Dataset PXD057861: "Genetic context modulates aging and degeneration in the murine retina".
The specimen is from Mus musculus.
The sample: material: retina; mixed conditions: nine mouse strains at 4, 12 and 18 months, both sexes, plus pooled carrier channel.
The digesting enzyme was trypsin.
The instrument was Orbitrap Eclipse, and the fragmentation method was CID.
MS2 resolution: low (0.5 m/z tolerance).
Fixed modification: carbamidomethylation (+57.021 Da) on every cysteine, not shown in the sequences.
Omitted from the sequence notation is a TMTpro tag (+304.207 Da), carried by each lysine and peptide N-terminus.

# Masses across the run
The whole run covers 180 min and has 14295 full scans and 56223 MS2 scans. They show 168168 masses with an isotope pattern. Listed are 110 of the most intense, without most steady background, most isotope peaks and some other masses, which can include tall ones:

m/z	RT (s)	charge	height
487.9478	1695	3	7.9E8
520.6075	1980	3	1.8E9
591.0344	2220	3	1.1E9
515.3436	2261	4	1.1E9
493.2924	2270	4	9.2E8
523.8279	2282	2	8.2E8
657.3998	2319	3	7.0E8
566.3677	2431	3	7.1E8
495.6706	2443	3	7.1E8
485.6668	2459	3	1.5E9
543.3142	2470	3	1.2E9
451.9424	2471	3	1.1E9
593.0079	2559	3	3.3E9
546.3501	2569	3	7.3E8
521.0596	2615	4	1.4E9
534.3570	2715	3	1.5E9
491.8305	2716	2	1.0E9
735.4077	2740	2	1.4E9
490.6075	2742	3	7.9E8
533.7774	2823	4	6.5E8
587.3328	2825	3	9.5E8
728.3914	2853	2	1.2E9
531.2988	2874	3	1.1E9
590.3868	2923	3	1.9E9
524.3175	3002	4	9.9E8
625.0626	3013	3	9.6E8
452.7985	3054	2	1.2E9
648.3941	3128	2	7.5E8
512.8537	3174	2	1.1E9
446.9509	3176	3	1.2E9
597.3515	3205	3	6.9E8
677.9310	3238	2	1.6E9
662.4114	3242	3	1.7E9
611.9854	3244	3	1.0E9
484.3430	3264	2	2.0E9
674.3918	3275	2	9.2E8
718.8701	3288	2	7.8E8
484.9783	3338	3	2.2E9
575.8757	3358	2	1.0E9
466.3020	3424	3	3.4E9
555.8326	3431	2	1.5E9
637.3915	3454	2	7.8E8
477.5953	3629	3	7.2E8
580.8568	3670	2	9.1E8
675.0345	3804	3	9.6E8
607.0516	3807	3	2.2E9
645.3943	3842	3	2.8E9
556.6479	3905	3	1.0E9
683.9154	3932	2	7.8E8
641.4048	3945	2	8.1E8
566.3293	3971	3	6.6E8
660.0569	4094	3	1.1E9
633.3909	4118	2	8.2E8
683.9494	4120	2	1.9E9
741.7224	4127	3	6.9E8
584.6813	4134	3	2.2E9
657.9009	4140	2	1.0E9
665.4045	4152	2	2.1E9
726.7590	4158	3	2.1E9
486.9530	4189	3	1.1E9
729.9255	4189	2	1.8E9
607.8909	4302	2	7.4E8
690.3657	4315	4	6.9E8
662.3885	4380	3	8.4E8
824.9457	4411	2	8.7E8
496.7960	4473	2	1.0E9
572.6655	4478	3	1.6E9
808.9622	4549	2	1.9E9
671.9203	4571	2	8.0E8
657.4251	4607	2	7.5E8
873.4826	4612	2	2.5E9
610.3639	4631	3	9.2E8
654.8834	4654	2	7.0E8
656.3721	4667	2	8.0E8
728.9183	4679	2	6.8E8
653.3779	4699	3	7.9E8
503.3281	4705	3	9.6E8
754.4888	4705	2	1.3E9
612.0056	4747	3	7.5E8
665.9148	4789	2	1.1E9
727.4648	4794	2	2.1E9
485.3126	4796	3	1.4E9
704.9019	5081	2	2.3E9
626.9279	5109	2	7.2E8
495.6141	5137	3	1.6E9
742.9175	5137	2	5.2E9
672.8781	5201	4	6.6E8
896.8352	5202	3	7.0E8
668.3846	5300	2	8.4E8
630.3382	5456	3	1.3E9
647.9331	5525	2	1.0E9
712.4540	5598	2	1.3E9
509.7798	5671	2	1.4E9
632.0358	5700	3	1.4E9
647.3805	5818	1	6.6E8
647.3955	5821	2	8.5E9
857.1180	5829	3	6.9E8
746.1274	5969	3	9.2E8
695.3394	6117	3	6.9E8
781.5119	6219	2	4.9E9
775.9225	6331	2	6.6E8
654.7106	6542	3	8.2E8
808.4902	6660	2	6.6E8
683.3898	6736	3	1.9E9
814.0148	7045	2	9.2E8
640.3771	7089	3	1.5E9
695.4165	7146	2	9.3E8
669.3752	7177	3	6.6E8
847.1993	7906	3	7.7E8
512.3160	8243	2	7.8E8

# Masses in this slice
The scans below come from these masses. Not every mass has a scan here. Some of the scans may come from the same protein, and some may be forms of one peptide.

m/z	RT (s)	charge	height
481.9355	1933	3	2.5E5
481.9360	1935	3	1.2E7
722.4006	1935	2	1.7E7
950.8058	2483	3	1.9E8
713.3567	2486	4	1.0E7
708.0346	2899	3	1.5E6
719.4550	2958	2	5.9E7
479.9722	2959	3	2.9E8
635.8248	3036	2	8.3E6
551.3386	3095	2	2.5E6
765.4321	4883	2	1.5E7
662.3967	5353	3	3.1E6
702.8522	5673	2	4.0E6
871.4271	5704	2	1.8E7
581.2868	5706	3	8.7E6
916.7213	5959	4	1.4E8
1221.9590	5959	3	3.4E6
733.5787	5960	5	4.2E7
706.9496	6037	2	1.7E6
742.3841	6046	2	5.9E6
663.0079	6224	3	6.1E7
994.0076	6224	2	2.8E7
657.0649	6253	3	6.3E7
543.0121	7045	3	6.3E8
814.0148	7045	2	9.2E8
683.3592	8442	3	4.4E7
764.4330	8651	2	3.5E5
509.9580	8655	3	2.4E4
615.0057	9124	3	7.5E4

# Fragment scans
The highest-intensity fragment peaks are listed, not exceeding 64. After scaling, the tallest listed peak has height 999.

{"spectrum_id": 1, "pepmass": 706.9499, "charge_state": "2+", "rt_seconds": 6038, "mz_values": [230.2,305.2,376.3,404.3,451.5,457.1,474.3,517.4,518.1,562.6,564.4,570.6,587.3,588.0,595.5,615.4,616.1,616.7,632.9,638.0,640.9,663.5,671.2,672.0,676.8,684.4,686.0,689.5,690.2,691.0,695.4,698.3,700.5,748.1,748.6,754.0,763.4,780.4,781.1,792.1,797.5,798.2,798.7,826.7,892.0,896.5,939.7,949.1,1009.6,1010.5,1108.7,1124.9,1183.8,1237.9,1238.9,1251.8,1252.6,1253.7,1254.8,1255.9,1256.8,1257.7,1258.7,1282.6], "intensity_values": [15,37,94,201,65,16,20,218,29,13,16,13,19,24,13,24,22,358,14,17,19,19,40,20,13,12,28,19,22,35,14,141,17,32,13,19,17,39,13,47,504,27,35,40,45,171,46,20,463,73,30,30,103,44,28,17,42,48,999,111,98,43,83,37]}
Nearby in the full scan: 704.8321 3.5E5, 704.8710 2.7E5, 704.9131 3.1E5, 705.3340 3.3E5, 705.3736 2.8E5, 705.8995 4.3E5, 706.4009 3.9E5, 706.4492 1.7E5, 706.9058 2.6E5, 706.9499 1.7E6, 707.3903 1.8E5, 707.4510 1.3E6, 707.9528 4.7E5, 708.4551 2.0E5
Proposed peptide: VLVPLLANNR
P(correct): 99%
Could also be: none close
Annotated peaks: [(376.3, "a1"), (404.3, "b1"), (517.4, "b2"), (616.7, "b3"), (780.4, "y7-17"), (797.5, "y7"), (826.7, "b5"), (896.5, "y8"), (939.7, "b6"), (1009.6, "y9"), (1124.9, "b8")]

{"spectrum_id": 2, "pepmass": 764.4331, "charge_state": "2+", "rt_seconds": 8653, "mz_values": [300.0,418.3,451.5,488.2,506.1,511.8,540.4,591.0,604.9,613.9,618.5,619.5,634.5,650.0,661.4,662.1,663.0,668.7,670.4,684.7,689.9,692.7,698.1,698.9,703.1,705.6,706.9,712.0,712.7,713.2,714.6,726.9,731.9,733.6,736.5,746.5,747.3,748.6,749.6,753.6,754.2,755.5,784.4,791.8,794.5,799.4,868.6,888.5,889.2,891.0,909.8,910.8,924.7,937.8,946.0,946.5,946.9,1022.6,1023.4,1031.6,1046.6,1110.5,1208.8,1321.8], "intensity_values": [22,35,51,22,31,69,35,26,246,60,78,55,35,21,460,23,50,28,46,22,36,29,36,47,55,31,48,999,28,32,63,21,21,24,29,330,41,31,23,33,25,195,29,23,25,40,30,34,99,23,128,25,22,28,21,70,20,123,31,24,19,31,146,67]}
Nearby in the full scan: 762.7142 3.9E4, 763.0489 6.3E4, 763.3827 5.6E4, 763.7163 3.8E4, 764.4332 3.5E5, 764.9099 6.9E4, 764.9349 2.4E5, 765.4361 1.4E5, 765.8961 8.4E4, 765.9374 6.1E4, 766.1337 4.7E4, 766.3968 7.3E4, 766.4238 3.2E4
Proposed peptide: LTVSGFLGELTS
P(correct): 99%
Could also be: none close
Annotated peaks: [(418.3, "b1"), (488.2, "y5-18"), (618.5, "b3"), (705.6, "b4"), (755.5, "p-18(2+)"), (1022.6, "b7"), (1023.4, "b7 iso1"), (1110.5, "y11"), (1208.8, "b9"), (1321.8, "b10")]

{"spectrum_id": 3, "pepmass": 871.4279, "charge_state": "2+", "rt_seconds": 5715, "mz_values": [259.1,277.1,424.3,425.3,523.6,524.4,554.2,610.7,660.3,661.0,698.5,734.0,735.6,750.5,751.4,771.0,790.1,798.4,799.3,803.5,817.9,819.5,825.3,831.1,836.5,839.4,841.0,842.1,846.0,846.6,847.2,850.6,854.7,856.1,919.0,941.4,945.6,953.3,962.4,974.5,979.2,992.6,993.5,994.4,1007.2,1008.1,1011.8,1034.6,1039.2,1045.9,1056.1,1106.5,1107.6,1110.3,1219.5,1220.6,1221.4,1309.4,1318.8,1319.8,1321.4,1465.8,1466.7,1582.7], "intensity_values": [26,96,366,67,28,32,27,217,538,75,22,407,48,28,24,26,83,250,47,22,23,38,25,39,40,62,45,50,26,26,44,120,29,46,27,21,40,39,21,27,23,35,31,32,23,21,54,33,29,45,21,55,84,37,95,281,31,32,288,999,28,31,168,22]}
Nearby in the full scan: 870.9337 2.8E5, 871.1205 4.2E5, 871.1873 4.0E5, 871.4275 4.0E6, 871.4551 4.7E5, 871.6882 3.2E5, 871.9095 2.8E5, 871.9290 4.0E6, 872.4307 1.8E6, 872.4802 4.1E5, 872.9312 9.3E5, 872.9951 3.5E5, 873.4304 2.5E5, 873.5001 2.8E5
Proposed peptide: ESVQDENLVFEE
P(correct): 99%
Could also be: none close
Annotated peaks: [(259.1, "y2-18"), (277.1, "y2"), (424.3, "y3"), (425.3, "y3 iso1"), (750.5, "y6"), (974.5, "b6-18"), (992.6, "b6"), (994.4, "y8"), (1106.5, "b7"), (1219.5, "b8"), (1318.8, "b9"), (1465.8, "b10")]

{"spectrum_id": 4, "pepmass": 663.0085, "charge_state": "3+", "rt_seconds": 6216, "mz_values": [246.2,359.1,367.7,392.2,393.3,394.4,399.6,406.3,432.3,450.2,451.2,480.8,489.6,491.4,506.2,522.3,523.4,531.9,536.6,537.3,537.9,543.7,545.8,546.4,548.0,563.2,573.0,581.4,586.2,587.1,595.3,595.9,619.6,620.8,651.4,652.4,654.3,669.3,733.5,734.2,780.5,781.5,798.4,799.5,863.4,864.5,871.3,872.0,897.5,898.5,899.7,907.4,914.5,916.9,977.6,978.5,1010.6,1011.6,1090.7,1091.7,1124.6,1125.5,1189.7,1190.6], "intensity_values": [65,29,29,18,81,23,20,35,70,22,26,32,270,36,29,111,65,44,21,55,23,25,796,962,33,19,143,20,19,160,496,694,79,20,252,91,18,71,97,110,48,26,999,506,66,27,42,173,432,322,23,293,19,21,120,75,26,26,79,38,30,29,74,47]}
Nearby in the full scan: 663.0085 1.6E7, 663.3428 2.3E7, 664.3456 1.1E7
Proposed peptide: SVQDENLVFEEFAR
P(correct): 99%
Could also be: none close
Annotated peaks: [(246.2, "y2"), (393.3, "y3"), (394.4, "y3 iso1"), (491.4, "b2"), (522.3, "y4"), (545.8, "b7(2+)"), (595.3, "b8(2+)"), (619.6, "b3"), (620.8, "b3 iso1"), (651.4, "y5"), (652.4, "y5 iso1"), (733.5, "b10(2+)"), (780.5, "y6-18"), (798.4, "y6"), (799.5, "y6 iso1"), (897.5, "y7"), (907.4, "b13(2+)"), (977.6, "b6"), (978.5, "b6 iso1"), (1010.6, "y8"), (1090.7, "b7"), (1091.7, "b7 iso1"), (1124.6, "y9"), (1189.7, "b8"), (1190.6, "b8 iso1")]

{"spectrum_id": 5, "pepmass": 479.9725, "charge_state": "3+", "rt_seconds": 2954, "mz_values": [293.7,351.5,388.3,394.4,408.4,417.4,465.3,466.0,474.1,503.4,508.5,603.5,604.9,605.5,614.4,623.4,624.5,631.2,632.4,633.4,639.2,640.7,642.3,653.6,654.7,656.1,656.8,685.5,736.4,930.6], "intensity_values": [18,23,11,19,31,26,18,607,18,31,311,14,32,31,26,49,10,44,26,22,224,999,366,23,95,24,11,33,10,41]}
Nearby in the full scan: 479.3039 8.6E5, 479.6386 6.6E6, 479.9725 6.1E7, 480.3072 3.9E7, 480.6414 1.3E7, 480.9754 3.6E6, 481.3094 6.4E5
Proposed peptide: RGIALDGK
P(correct): 70%
Could also be: RGLALDGK - 30%
The I/L forms fit the peaks equally well.
Annotated peaks, assuming the first: [(408.4, "b5(2+)"), (466.0, "b6(2+)"), (508.5, "y2"), (605.5, "y3-18"), (614.4, "b3-17"), (623.4, "y3"), (624.5, "y3 iso1"), (685.5, "b4-17"), (736.4, "y4"), (930.6, "b6")]

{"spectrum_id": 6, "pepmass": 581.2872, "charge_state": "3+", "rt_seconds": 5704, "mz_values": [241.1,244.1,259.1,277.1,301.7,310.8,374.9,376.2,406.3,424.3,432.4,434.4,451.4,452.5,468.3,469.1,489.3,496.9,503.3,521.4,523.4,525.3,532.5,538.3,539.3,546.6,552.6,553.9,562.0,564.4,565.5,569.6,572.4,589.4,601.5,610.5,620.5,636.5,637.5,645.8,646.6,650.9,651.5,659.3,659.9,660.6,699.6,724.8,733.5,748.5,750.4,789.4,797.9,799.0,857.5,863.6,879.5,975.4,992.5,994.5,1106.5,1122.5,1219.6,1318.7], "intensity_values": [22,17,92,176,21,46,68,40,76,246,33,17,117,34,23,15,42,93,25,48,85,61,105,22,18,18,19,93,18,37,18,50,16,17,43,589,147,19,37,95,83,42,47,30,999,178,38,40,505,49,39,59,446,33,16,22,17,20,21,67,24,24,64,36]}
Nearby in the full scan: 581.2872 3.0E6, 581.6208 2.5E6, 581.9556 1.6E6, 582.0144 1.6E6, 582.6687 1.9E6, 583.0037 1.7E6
The same neutral mass as scan 3, at another charge and at about the same time. Shared peaks include scan 3's b6, b7, b8, b9, y2, y3, y6 and y8.
Proposed peptide: ESVQDENLVFEE
P(correct): 99%
Could also be: none close
Annotated peaks: [(259.1, "y2-18"), (277.1, "y2"), (406.3, "a1"), (424.3, "y3"), (434.4, "b1"), (496.9, "b6(2+)"), (503.3, "b2-18"), (521.4, "b2"), (523.4, "y4"), (553.9, "b7(2+)"), (601.5, "b8-18(2+)"), (610.5, "b8(2+)"), (620.5, "b3"), (645.8, "y11-18(2+)"), (650.9, "b9-18(2+)"), (659.9, "b9(2+)"), (733.5, "b10(2+)"), (748.5, "b4"), (750.4, "y6"), (797.9, "b11(2+)"), (863.6, "b5"), (879.5, "y7"), (992.5, "b6"), (994.5, "y8"), (1106.5, "b7"), (1122.5, "y9"), (1219.6, "b8"), (1318.7, "b9")]

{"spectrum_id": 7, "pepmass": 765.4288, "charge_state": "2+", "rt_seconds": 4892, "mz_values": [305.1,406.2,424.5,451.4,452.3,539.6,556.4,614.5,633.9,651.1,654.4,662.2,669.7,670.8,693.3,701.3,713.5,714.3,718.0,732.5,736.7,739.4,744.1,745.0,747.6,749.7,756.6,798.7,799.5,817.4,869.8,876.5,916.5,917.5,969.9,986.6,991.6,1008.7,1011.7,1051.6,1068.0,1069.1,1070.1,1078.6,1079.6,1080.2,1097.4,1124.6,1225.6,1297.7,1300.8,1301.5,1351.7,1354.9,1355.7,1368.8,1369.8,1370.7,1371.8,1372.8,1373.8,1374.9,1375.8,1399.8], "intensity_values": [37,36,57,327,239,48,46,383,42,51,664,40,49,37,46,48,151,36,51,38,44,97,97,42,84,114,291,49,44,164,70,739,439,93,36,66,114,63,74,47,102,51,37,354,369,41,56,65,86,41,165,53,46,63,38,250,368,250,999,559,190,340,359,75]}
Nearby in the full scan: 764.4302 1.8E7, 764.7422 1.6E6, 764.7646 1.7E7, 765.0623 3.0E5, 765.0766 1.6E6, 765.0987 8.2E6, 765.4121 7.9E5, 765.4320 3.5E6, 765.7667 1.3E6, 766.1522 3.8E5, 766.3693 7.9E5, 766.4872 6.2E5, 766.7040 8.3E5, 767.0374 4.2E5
Proposed peptide: FSDYVYK
P(correct): 99%
Could also be: none close
Annotated peaks: [(451.4, "y1"), (452.3, "b1"), (614.5, "y2"), (654.4, "b3"), (713.5, "y3"), (756.6, "p-18(2+)"), (817.4, "b4"), (876.5, "y4"), (916.5, "b5"), (917.5, "b5 iso1"), (991.6, "y5"), (1051.6, "a6"), (1078.6, "y6"), (1079.6, "b6")]

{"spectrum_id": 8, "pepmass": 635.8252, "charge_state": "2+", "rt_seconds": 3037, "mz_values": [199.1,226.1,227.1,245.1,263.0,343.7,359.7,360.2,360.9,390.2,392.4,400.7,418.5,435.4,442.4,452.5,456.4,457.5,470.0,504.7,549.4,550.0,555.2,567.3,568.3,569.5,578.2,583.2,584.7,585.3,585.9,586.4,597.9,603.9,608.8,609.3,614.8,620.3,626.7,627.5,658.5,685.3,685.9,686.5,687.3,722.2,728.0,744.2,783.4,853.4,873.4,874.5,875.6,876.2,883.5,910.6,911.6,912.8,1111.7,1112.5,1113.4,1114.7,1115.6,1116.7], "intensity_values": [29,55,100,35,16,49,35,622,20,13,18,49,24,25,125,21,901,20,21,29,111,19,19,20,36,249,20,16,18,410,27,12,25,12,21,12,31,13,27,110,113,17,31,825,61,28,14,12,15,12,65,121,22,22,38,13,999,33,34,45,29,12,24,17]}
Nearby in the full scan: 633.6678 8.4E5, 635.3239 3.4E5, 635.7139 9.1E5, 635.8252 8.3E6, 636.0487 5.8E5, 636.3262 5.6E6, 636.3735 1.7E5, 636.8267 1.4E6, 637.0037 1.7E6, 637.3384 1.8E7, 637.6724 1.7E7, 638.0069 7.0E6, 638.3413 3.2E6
Proposed peptide: LMHPQPED
P(correct): 99%
Could also be: none close
Annotated peaks: [(245.1, "y2-18"), (360.2, "y3"), (456.4, "b5(2+)"), (549.4, "b2"), (568.3, "y5-17"), (569.5, "b7(2+)"), (585.3, "y5"), (658.5, "a3"), (686.5, "b3"), (722.2, "y6"), (883.5, "a5"), (911.6, "b5")]

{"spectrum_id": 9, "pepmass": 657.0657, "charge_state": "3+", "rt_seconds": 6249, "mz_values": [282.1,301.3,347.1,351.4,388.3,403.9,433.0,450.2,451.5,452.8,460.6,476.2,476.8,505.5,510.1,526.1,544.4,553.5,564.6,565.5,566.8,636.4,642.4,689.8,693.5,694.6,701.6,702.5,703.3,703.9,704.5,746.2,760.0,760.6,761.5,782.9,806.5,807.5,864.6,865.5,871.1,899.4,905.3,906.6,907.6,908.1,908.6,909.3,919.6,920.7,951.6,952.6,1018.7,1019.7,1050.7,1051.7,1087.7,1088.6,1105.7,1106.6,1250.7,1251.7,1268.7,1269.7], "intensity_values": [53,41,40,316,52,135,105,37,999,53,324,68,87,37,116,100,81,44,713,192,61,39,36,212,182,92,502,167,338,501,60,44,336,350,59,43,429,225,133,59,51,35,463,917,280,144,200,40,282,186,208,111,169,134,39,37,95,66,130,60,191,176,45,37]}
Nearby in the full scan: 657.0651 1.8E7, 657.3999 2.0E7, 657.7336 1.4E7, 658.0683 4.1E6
Proposed peptide: TVMGILVSYHIK
P(correct): 99%
Could also be: none close
Annotated peaks: [(403.9, "b5(2+)"), (433.0, "y4(2+)"), (451.5, "y1"), (460.6, "b6(2+)"), (505.5, "b2"), (510.1, "b7(2+)"), (526.1, "y6(2+)"), (544.4, "b8-18(2+)"), (553.5, "b8(2+)"), (564.6, "y2"), (565.5, "y2 iso1"), (636.4, "b3"), (693.5, "b4"), (694.6, "b4 iso1"), (701.6, "y3"), (702.5, "y3 iso1"), (703.9, "b10(2+)"), (760.0, "b11(2+)"), (806.5, "b5"), (807.5, "b5 iso1"), (864.6, "y4"), (865.5, "y4 iso1"), (919.6, "b6"), (920.7, "b6 iso1"), (951.6, "y5"), (952.6, "y5 iso1"), (1018.7, "b7"), (1019.7, "b7 iso1"), (1050.7, "y6"), (1105.7, "b8"), (1106.6, "b8 iso1"), (1268.7, "b9"), (1269.7, "b9 iso1")]

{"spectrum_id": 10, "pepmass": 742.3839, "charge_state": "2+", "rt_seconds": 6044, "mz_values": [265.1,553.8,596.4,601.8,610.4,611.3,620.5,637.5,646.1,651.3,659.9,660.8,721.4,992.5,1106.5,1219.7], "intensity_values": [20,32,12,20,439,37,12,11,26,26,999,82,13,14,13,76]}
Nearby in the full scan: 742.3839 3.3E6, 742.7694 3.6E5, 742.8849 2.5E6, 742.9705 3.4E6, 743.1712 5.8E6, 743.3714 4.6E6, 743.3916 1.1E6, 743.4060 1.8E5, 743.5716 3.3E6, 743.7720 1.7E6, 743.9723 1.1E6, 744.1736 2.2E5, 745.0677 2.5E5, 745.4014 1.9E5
Against scan 6, this peptide measures about 258.09 Da lighter. Recurring here: scan 6's b6, b7 and b8. Shifted by that mass: scan 6's y4 to 265.1 (y2 here).
Proposed peptide: ESVQDENLVF
P(correct): 90%
Could also be: none close
Annotated peaks: [(265.1, "y2"), (992.5, "b6"), (1106.5, "b7"), (1219.7, "b8")]

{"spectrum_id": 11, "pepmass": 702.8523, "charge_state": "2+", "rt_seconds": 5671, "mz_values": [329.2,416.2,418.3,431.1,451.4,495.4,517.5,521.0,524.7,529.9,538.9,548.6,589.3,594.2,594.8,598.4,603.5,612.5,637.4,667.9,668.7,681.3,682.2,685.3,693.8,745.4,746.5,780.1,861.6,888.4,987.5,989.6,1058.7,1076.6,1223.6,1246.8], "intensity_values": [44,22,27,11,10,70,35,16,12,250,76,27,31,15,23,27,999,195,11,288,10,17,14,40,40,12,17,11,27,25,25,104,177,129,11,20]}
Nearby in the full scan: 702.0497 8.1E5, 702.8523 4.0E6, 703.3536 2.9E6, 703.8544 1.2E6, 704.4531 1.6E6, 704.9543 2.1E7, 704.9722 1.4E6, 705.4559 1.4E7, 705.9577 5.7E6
Proposed peptide: IVNDDQSFY
P(correct): 99%
Could also be: none close
Annotated peaks: [(329.2, "y2"), (416.2, "y3"), (418.3, "b1"), (517.5, "b2"), (603.5, "a3"), (746.5, "b4"), (861.6, "b5"), (888.4, "y7"), (987.5, "y8"), (989.6, "b6"), (1058.7, "b7-18"), (1076.6, "b7")]

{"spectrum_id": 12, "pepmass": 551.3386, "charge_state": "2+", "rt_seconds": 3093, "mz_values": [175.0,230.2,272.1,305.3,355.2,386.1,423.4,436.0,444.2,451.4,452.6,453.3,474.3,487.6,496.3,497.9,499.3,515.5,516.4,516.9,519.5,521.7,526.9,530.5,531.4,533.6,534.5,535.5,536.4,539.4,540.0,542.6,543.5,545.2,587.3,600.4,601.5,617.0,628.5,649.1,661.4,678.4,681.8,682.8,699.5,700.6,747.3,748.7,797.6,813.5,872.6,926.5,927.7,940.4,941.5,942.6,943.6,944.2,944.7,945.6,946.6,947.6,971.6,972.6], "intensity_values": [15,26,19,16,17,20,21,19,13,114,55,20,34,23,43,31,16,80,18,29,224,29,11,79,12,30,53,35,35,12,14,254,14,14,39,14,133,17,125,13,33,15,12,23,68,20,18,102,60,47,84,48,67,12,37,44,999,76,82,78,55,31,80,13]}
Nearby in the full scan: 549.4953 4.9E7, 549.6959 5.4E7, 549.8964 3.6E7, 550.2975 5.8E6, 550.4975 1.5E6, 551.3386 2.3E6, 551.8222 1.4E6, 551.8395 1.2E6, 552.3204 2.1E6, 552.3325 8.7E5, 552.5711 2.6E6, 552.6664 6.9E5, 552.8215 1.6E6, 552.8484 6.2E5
Compared with scan 1, the neutral mass is about 311.22 Da lighter. Moved by the same mass: that scan's b5 to 515.5 (b2 here), b6 to 628.5 (b3 here), b8 to 813.5 (b5 here).
Proposed peptide: PLLANNR
P(correct): 98%
Could also be: none close
Annotated peaks: [(474.3, "y4"), (515.5, "b2"), (516.4, "b2 iso1"), (542.6, "p-18(2+)"), (587.3, "y5"), (628.5, "b3"), (699.5, "b4"), (700.6, "b4 iso1"), (813.5, "b5"), (927.7, "b6")]

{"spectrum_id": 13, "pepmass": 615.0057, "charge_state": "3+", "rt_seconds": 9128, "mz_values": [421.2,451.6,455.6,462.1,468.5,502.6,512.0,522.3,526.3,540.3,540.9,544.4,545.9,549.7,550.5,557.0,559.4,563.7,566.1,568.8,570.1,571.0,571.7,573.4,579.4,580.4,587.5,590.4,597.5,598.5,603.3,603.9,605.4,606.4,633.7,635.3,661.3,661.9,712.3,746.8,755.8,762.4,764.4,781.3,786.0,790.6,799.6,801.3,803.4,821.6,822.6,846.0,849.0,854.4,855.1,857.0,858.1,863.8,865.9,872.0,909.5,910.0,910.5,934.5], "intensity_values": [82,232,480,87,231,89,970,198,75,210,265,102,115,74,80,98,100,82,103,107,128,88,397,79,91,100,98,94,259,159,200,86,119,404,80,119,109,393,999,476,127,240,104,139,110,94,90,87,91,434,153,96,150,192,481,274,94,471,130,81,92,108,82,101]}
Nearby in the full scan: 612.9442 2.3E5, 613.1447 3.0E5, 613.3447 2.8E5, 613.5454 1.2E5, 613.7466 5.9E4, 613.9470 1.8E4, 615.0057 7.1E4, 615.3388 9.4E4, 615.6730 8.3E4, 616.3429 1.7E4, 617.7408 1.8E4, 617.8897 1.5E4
Proposed peptide: LTVSGFLGELTSSEV
P(correct): 90%
Could also be: none close
Annotated peaks: [(421.2, "y4"), (512.0, "b7(2+)"), (522.3, "y5"), (635.3, "y6"), (712.3, "b11(2+)"), (746.8, "b12-18(2+)"), (755.8, "b12(2+)"), (762.4, "b5"), (764.4, "y7"), (821.6, "y8"), (822.6, "y8 iso1"), (863.8, "b14(2+)"), (909.5, "b6"), (934.5, "y9")]

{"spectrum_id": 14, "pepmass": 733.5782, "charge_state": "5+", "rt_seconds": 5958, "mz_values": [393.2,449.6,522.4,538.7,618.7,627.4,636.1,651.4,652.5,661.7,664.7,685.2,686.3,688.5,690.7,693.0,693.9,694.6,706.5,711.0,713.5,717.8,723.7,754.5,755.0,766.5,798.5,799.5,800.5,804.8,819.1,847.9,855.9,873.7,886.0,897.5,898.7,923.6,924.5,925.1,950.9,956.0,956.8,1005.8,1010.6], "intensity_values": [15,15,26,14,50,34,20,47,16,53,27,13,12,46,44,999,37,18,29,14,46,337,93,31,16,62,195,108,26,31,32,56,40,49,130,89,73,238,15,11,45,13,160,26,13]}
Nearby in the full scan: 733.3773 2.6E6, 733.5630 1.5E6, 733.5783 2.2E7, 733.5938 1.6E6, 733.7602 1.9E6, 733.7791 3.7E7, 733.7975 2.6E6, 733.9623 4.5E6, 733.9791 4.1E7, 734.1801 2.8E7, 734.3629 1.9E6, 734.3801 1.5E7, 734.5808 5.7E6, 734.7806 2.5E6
Relative to scan 4, this peptide measures about 1676.85 Da heavier. Recurring here: that scan's y4, y5 and y7.
Proposed peptide: LMHPQPEDPAKESVQDENLVFEEFAR
P(correct): 99%
Could also be: none close
Annotated peaks: [(522.4, "y4"), (651.4, "y5"), (652.5, "y5 iso1"), (723.7, "b14(3+)"), (798.5, "y6 or y13(2+)"), (897.5, "y7"), (923.6, "b19(3+)")]

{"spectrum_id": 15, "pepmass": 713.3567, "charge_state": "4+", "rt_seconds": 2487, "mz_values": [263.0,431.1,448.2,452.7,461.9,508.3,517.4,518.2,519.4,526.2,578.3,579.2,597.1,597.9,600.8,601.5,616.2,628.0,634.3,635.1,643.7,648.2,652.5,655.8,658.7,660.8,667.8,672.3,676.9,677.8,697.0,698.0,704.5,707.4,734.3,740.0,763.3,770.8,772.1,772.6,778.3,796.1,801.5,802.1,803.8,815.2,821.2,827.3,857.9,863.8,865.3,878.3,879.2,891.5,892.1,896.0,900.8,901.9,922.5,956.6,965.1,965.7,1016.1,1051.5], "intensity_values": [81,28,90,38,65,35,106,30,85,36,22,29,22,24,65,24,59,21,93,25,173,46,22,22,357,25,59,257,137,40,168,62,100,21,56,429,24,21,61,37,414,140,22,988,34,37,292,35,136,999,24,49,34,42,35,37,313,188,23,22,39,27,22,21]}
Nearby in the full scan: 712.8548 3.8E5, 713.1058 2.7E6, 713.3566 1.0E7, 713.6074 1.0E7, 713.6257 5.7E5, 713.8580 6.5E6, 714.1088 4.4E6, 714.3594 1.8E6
Proposed peptide: DTGENTEGKKDEDAGQDE
P(correct): 99%
Could also be: none close
Annotated peaks: [(263.0, "y2"), (448.2, "y4"), (519.4, "y5"), (578.3, "b3"), (634.3, "y6"), (635.1, "y6 iso1"), (643.7, "y12(3+)"), (655.8, "y9(2+)"), (658.7, "b10(3+)"), (697.0, "b11(3+)"), (707.4, "b4"), (740.0, "b12(3+)"), (763.3, "y7"), (778.3, "b13(3+)"), (802.1, "b14(3+)"), (821.2, "b15(3+) or b5"), (863.8, "b16(3+)"), (878.3, "y8"), (879.2, "y8 iso1"), (900.8, "y11(2+)"), (922.5, "b6"), (965.1, "y12(2+)"), (1051.5, "b7")]

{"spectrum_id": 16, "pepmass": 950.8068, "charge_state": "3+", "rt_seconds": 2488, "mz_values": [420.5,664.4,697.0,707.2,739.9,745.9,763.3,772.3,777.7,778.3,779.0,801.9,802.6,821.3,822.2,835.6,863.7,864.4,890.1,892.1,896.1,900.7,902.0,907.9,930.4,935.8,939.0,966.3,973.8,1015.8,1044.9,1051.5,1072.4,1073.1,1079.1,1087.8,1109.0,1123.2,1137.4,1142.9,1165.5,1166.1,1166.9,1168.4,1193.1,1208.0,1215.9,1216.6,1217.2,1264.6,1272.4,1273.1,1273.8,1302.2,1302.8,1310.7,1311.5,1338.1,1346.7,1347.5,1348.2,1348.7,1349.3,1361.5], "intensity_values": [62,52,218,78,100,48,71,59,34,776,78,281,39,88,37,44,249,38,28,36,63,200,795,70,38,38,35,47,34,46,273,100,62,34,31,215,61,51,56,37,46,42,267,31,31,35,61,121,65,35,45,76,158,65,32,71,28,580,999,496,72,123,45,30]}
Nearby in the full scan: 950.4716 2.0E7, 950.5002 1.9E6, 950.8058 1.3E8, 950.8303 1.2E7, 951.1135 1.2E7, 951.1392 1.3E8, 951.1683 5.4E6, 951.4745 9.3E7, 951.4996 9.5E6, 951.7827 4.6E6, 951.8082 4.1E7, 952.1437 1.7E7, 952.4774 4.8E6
Same neutral mass as scan 15, at another charge and at about the same time. The peaks in common include scan 15's b7, b11(3+), b12(3+), b13(3+), b14(3+), y7 and y11(2+).
Proposed peptide: DTGENTEGKKDEDAGQDE
P(correct): 99%
Could also be: none close
Annotated peaks: [(420.5, "b1"), (697.0, "b11(3+)"), (739.9, "b12(3+)"), (763.3, "y7"), (778.3, "b13(3+)"), (801.9, "b14(3+)"), (863.7, "b16(3+) or y10-17(2+)"), (900.7, "y11(2+)"), (902.0, "b17(3+)"), (1015.8, "y13(2+)"), (1044.9, "b11(2+)"), (1051.5, "b7"), (1137.4, "y15(2+)"), (1166.9, "b13(2+)"), (1216.6, "y17(2+)"), (1310.7, "y9")]

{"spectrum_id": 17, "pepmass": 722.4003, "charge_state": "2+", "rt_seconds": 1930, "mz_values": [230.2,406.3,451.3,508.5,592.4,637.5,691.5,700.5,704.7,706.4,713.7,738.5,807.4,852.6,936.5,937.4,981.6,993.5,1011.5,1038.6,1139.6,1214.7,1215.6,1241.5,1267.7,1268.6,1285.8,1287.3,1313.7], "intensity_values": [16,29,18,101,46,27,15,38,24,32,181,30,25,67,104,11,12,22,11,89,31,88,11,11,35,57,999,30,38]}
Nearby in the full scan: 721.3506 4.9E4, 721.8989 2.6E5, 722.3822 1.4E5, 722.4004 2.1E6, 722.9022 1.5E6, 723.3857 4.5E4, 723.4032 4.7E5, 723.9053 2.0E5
Proposed peptide: TGENTEGK
P(correct): 99%
Could also be: none close
Annotated peaks: [(406.3, "b1"), (451.3, "y1"), (508.5, "y2"), (592.4, "b3"), (637.5, "y3"), (706.4, "b4"), (713.7, "p-18(2+)"), (738.5, "y4"), (807.4, "b5"), (852.6, "y5"), (936.5, "b6"), (937.4, "b6 iso1"), (981.6, "y6"), (993.5, "b7"), (1038.6, "y7")]

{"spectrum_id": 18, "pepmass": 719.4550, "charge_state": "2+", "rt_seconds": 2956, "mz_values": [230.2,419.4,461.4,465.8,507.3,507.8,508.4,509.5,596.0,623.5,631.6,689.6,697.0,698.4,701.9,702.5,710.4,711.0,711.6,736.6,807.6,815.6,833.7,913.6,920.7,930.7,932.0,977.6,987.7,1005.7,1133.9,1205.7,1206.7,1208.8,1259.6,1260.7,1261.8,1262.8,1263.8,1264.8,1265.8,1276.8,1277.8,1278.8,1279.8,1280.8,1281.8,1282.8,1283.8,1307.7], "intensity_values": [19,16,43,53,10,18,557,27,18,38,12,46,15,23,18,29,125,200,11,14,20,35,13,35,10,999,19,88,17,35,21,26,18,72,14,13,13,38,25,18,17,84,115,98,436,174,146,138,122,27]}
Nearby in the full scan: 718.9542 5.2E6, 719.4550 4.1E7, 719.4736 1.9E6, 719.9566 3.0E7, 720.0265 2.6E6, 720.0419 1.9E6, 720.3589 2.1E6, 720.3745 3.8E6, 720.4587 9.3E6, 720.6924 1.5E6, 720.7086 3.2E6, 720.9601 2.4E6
Proposed peptide: RGIALDGK
P(correct): 70%
Could also be: RGLALDGK - 30%
The I/L forms fit the peaks equally well.
Annotated peaks, assuming the first: [(461.4, "b1"), (465.8, "b6(2+)"), (508.4, "y2"), (509.5, "y2 iso1"), (623.5, "y3"), (702.5, "b4"), (710.4, "p-18(2+)"), (815.6, "b5"), (913.6, "b6-17"), (930.7, "b6"), (977.6, "y7")]

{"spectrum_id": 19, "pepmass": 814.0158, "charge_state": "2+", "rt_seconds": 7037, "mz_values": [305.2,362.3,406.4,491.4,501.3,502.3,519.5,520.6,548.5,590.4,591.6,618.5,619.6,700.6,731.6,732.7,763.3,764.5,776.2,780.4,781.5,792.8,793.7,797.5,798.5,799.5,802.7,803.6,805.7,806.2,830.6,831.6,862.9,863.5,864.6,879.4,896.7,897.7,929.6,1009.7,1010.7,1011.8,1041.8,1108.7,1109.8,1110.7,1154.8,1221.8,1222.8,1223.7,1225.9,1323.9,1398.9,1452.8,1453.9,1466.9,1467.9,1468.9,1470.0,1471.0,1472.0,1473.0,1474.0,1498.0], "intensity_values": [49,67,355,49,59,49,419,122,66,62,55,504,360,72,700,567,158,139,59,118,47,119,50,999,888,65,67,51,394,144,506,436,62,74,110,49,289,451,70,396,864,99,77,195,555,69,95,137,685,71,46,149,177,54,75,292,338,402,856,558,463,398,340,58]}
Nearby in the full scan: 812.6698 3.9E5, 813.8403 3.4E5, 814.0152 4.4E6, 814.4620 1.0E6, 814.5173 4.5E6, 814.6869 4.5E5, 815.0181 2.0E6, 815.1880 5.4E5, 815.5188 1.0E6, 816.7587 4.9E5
Against scan 1, the neutral mass is about 214.13 Da heavier. Recurring here: that scan's y7, y8 and y9. Shifted by that mass: that scan's b1 to 618.5 (b3 here), b2 to 731.6 (b4 here), b3 to 830.6 (b5 here).
Proposed peptide: TLVLVPLLANNR
P(correct): 99%
Could also be: none close
Annotated peaks: [(406.4, "b1"), (491.4, "a2"), (501.3, "b2-18"), (519.5, "b2"), (520.6, "b2 iso1"), (590.4, "a3"), (618.5, "b3"), (700.6, "y6"), (731.6, "b4"), (797.5, "y7"), (802.7, "a5"), (830.6, "b5"), (896.7, "y8"), (1009.7, "y9"), (1108.7, "y10"), (1221.8, "y11")]

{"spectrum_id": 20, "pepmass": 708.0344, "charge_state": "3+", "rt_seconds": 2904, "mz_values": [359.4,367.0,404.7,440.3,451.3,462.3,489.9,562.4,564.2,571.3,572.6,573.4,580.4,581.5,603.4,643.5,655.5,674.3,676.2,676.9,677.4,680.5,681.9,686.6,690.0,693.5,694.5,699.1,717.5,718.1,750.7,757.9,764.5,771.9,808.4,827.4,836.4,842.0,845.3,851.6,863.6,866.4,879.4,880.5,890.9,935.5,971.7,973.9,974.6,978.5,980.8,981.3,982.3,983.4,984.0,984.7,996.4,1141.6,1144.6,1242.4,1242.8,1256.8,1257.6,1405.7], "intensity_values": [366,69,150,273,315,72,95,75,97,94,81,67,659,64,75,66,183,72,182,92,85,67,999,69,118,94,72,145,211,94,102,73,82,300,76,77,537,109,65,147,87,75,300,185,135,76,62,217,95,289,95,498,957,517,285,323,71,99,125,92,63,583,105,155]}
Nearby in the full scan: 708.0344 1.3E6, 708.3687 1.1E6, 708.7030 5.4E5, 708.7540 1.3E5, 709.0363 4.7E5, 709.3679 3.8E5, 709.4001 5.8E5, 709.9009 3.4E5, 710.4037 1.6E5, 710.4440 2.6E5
Proposed peptide: NCTAGAVYTYHEK
P(correct): 99%
Could also be: none close
Annotated peaks: [(359.4, "y3(2+)"), (404.7, "b5(2+)"), (440.3, "b6(2+)"), (451.3, "y1"), (489.9, "b7(2+)"), (571.3, "b8(2+)"), (580.4, "y2"), (581.5, "y2 iso1"), (680.5, "b3"), (686.6, "y9(2+)"), (717.5, "y3"), (771.9, "b11(2+)"), (808.4, "b5"), (827.4, "b12-18(2+)"), (836.4, "b12(2+)"), (879.4, "b6"), (880.5, "y4"), (978.5, "b7"), (1141.6, "b8"), (1144.6, "y6"), (1405.7, "b10")]

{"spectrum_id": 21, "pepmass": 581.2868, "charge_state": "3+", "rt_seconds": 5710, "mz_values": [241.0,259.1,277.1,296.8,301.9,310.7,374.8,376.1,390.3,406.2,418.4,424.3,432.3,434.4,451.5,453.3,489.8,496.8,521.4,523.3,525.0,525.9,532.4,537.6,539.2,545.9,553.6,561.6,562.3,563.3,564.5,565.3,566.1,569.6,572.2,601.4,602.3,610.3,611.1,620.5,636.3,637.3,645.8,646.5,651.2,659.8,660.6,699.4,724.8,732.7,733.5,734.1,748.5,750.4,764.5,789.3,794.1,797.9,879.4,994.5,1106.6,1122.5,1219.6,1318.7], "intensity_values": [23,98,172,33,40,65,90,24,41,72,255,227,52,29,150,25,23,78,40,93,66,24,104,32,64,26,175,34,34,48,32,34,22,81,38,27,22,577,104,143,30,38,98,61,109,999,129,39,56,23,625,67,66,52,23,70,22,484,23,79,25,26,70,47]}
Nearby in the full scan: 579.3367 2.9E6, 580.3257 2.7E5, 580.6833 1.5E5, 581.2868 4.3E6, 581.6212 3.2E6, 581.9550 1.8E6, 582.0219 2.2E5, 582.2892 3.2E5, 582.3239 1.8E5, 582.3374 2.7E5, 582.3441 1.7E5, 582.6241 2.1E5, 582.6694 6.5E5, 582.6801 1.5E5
Same precursor as scan 6 and at about the same time. The peaks in common include that scan's b11(2+), y2, y3, y4, y6, y7, y8 and y9.
Proposed peptide: ESVQDENLVFEE
P(correct): 99%
Could also be: none close
Annotated peaks: [(259.1, "y2-18"), (277.1, "y2"), (374.8, "b4(2+)"), (424.3, "y3"), (434.4, "b1"), (496.8, "b6(2+)"), (521.4, "b2"), (523.3, "y4"), (553.6, "b7(2+)"), (601.4, "b8-18(2+)"), (610.3, "b8(2+)"), (620.5, "b3"), (636.3, "y5"), (645.8, "y11-18(2+)"), (651.2, "b9-18(2+)"), (659.8, "b9(2+)"), (733.5, "b10(2+)"), (748.5, "b4"), (750.4, "y6"), (797.9, "b11(2+)"), (879.4, "y7"), (994.5, "y8"), (1106.6, "b7"), (1122.5, "y9"), (1219.6, "b8"), (1318.7, "b9")]

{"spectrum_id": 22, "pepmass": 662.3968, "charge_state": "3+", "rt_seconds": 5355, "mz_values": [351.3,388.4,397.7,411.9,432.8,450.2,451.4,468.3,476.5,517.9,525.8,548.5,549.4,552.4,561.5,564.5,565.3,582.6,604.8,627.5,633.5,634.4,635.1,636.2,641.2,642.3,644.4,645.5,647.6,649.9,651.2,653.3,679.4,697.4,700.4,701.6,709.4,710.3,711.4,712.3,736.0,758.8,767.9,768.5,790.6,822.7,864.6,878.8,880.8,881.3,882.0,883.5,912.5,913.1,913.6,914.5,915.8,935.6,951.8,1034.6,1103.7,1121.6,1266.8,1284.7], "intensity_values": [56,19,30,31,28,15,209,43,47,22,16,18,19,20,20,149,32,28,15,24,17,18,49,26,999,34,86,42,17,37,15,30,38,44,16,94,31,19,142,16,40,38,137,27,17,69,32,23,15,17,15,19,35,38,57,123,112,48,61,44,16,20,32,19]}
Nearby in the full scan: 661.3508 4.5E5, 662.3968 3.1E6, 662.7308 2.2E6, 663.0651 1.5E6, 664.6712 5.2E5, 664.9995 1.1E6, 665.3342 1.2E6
Compared with scan 9, the neutral mass is about 15.99 Da heavier. Recurring here: that scan's y1, y2, y3, y4 and y5. Moved by the same mass, divided by the ion's charge: scan 9's b4 to 709.4, b5 to 822.7, b6 to 935.6, b6(2+) to 468.3, b7 to 1034.6.
Proposed peptide: TVM[+15.9949]GILVSYHIK
P(correct): 99%
Could also be: none close
Annotated peaks: [(451.4, "y1"), (468.3, "b6(2+)"), (476.5, "y5(2+)"), (552.4, "b8-18(2+)"), (561.5, "b8(2+)"), (564.5, "y2"), (565.3, "y2 iso1"), (582.6, "y7(2+)"), (701.6, "y3"), (709.4, "b4"), (711.4, "b10(2+)"), (767.9, "b11(2+)"), (822.7, "b5"), (864.6, "y4"), (935.6, "b6"), (951.8, "y5"), (1034.6, "b7"), (1266.8, "b9-18")]

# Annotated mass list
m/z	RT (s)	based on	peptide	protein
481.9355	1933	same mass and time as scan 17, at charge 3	TGENTEGK	Sag
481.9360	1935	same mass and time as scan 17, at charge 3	TGENTEGK	Sag
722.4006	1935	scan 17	TGENTEGK	Sag
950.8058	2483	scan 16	DTGENTEGKKDEDAGQDE	Sag
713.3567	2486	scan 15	DTGENTEGKKDEDAGQDE	Sag
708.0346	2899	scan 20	NCTAGAVYTYHEK	Nosip
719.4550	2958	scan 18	RGIALDGK (I or L uncertain)	Sag (or a close relative)
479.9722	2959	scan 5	RGIALDGK (I or L uncertain)	Sag (or a close relative)
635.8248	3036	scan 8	LMHPQPED	Sag
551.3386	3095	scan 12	PLLANNR	Sag
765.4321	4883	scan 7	FSDYVYK	Dpysl3
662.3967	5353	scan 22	TVM[+15.9949]GILVSYHIK	Sag
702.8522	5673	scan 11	IVNDDQSFY	Dpysl3 (or a close relative)
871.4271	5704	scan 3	ESVQDENLVFEE	Sag
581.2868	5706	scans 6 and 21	ESVQDENLVFEE	Sag
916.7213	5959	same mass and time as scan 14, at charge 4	LMHPQPEDPAKESVQDENLVFEEFAR	Sag
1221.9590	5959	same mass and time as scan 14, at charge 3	LMHPQPEDPAKESVQDENLVFEEFAR	Sag
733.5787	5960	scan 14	LMHPQPEDPAKESVQDENLVFEEFAR	Sag
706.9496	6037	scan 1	VLVPLLANNR	Sag
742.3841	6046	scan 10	ESVQDENLVF	Sag
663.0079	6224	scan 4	SVQDENLVFEEFAR	Sag
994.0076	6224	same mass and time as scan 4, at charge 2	SVQDENLVFEEFAR	Sag
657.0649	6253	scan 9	TVMGILVSYHIK	Sag
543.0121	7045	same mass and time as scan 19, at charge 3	TLVLVPLLANNR	Sag
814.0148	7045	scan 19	TLVLVPLLANNR	Sag
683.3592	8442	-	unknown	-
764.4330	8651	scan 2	LTVSGFLGELTS	Sag
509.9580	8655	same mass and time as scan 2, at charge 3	LTVSGFLGELTS	Sag
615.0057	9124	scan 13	LTVSGFLGELTSSEV	Sag

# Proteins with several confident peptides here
- Scans 1, 2, 3, 4, 5, 6, 8, 9, 10, 12, 13, 14, 15, 16, 17, 18, 19, 21 and 22: 14 peptides of S-arrestin (Sag, P20443). These scans cover residues 278-289, 292-299, 320-331, 334-348, 356-381 and 386-403 of its 403 residues. 1 of the peptides could also come from a close relative.
- Scans 7 and 11: 2 peptides of Dihydropyrimidinase-related protein 3 (Dpysl3, Q62188). These scans cover residues 24-32 and 474-480 of its 570 residues. 1 of the peptides could also come from a close relative.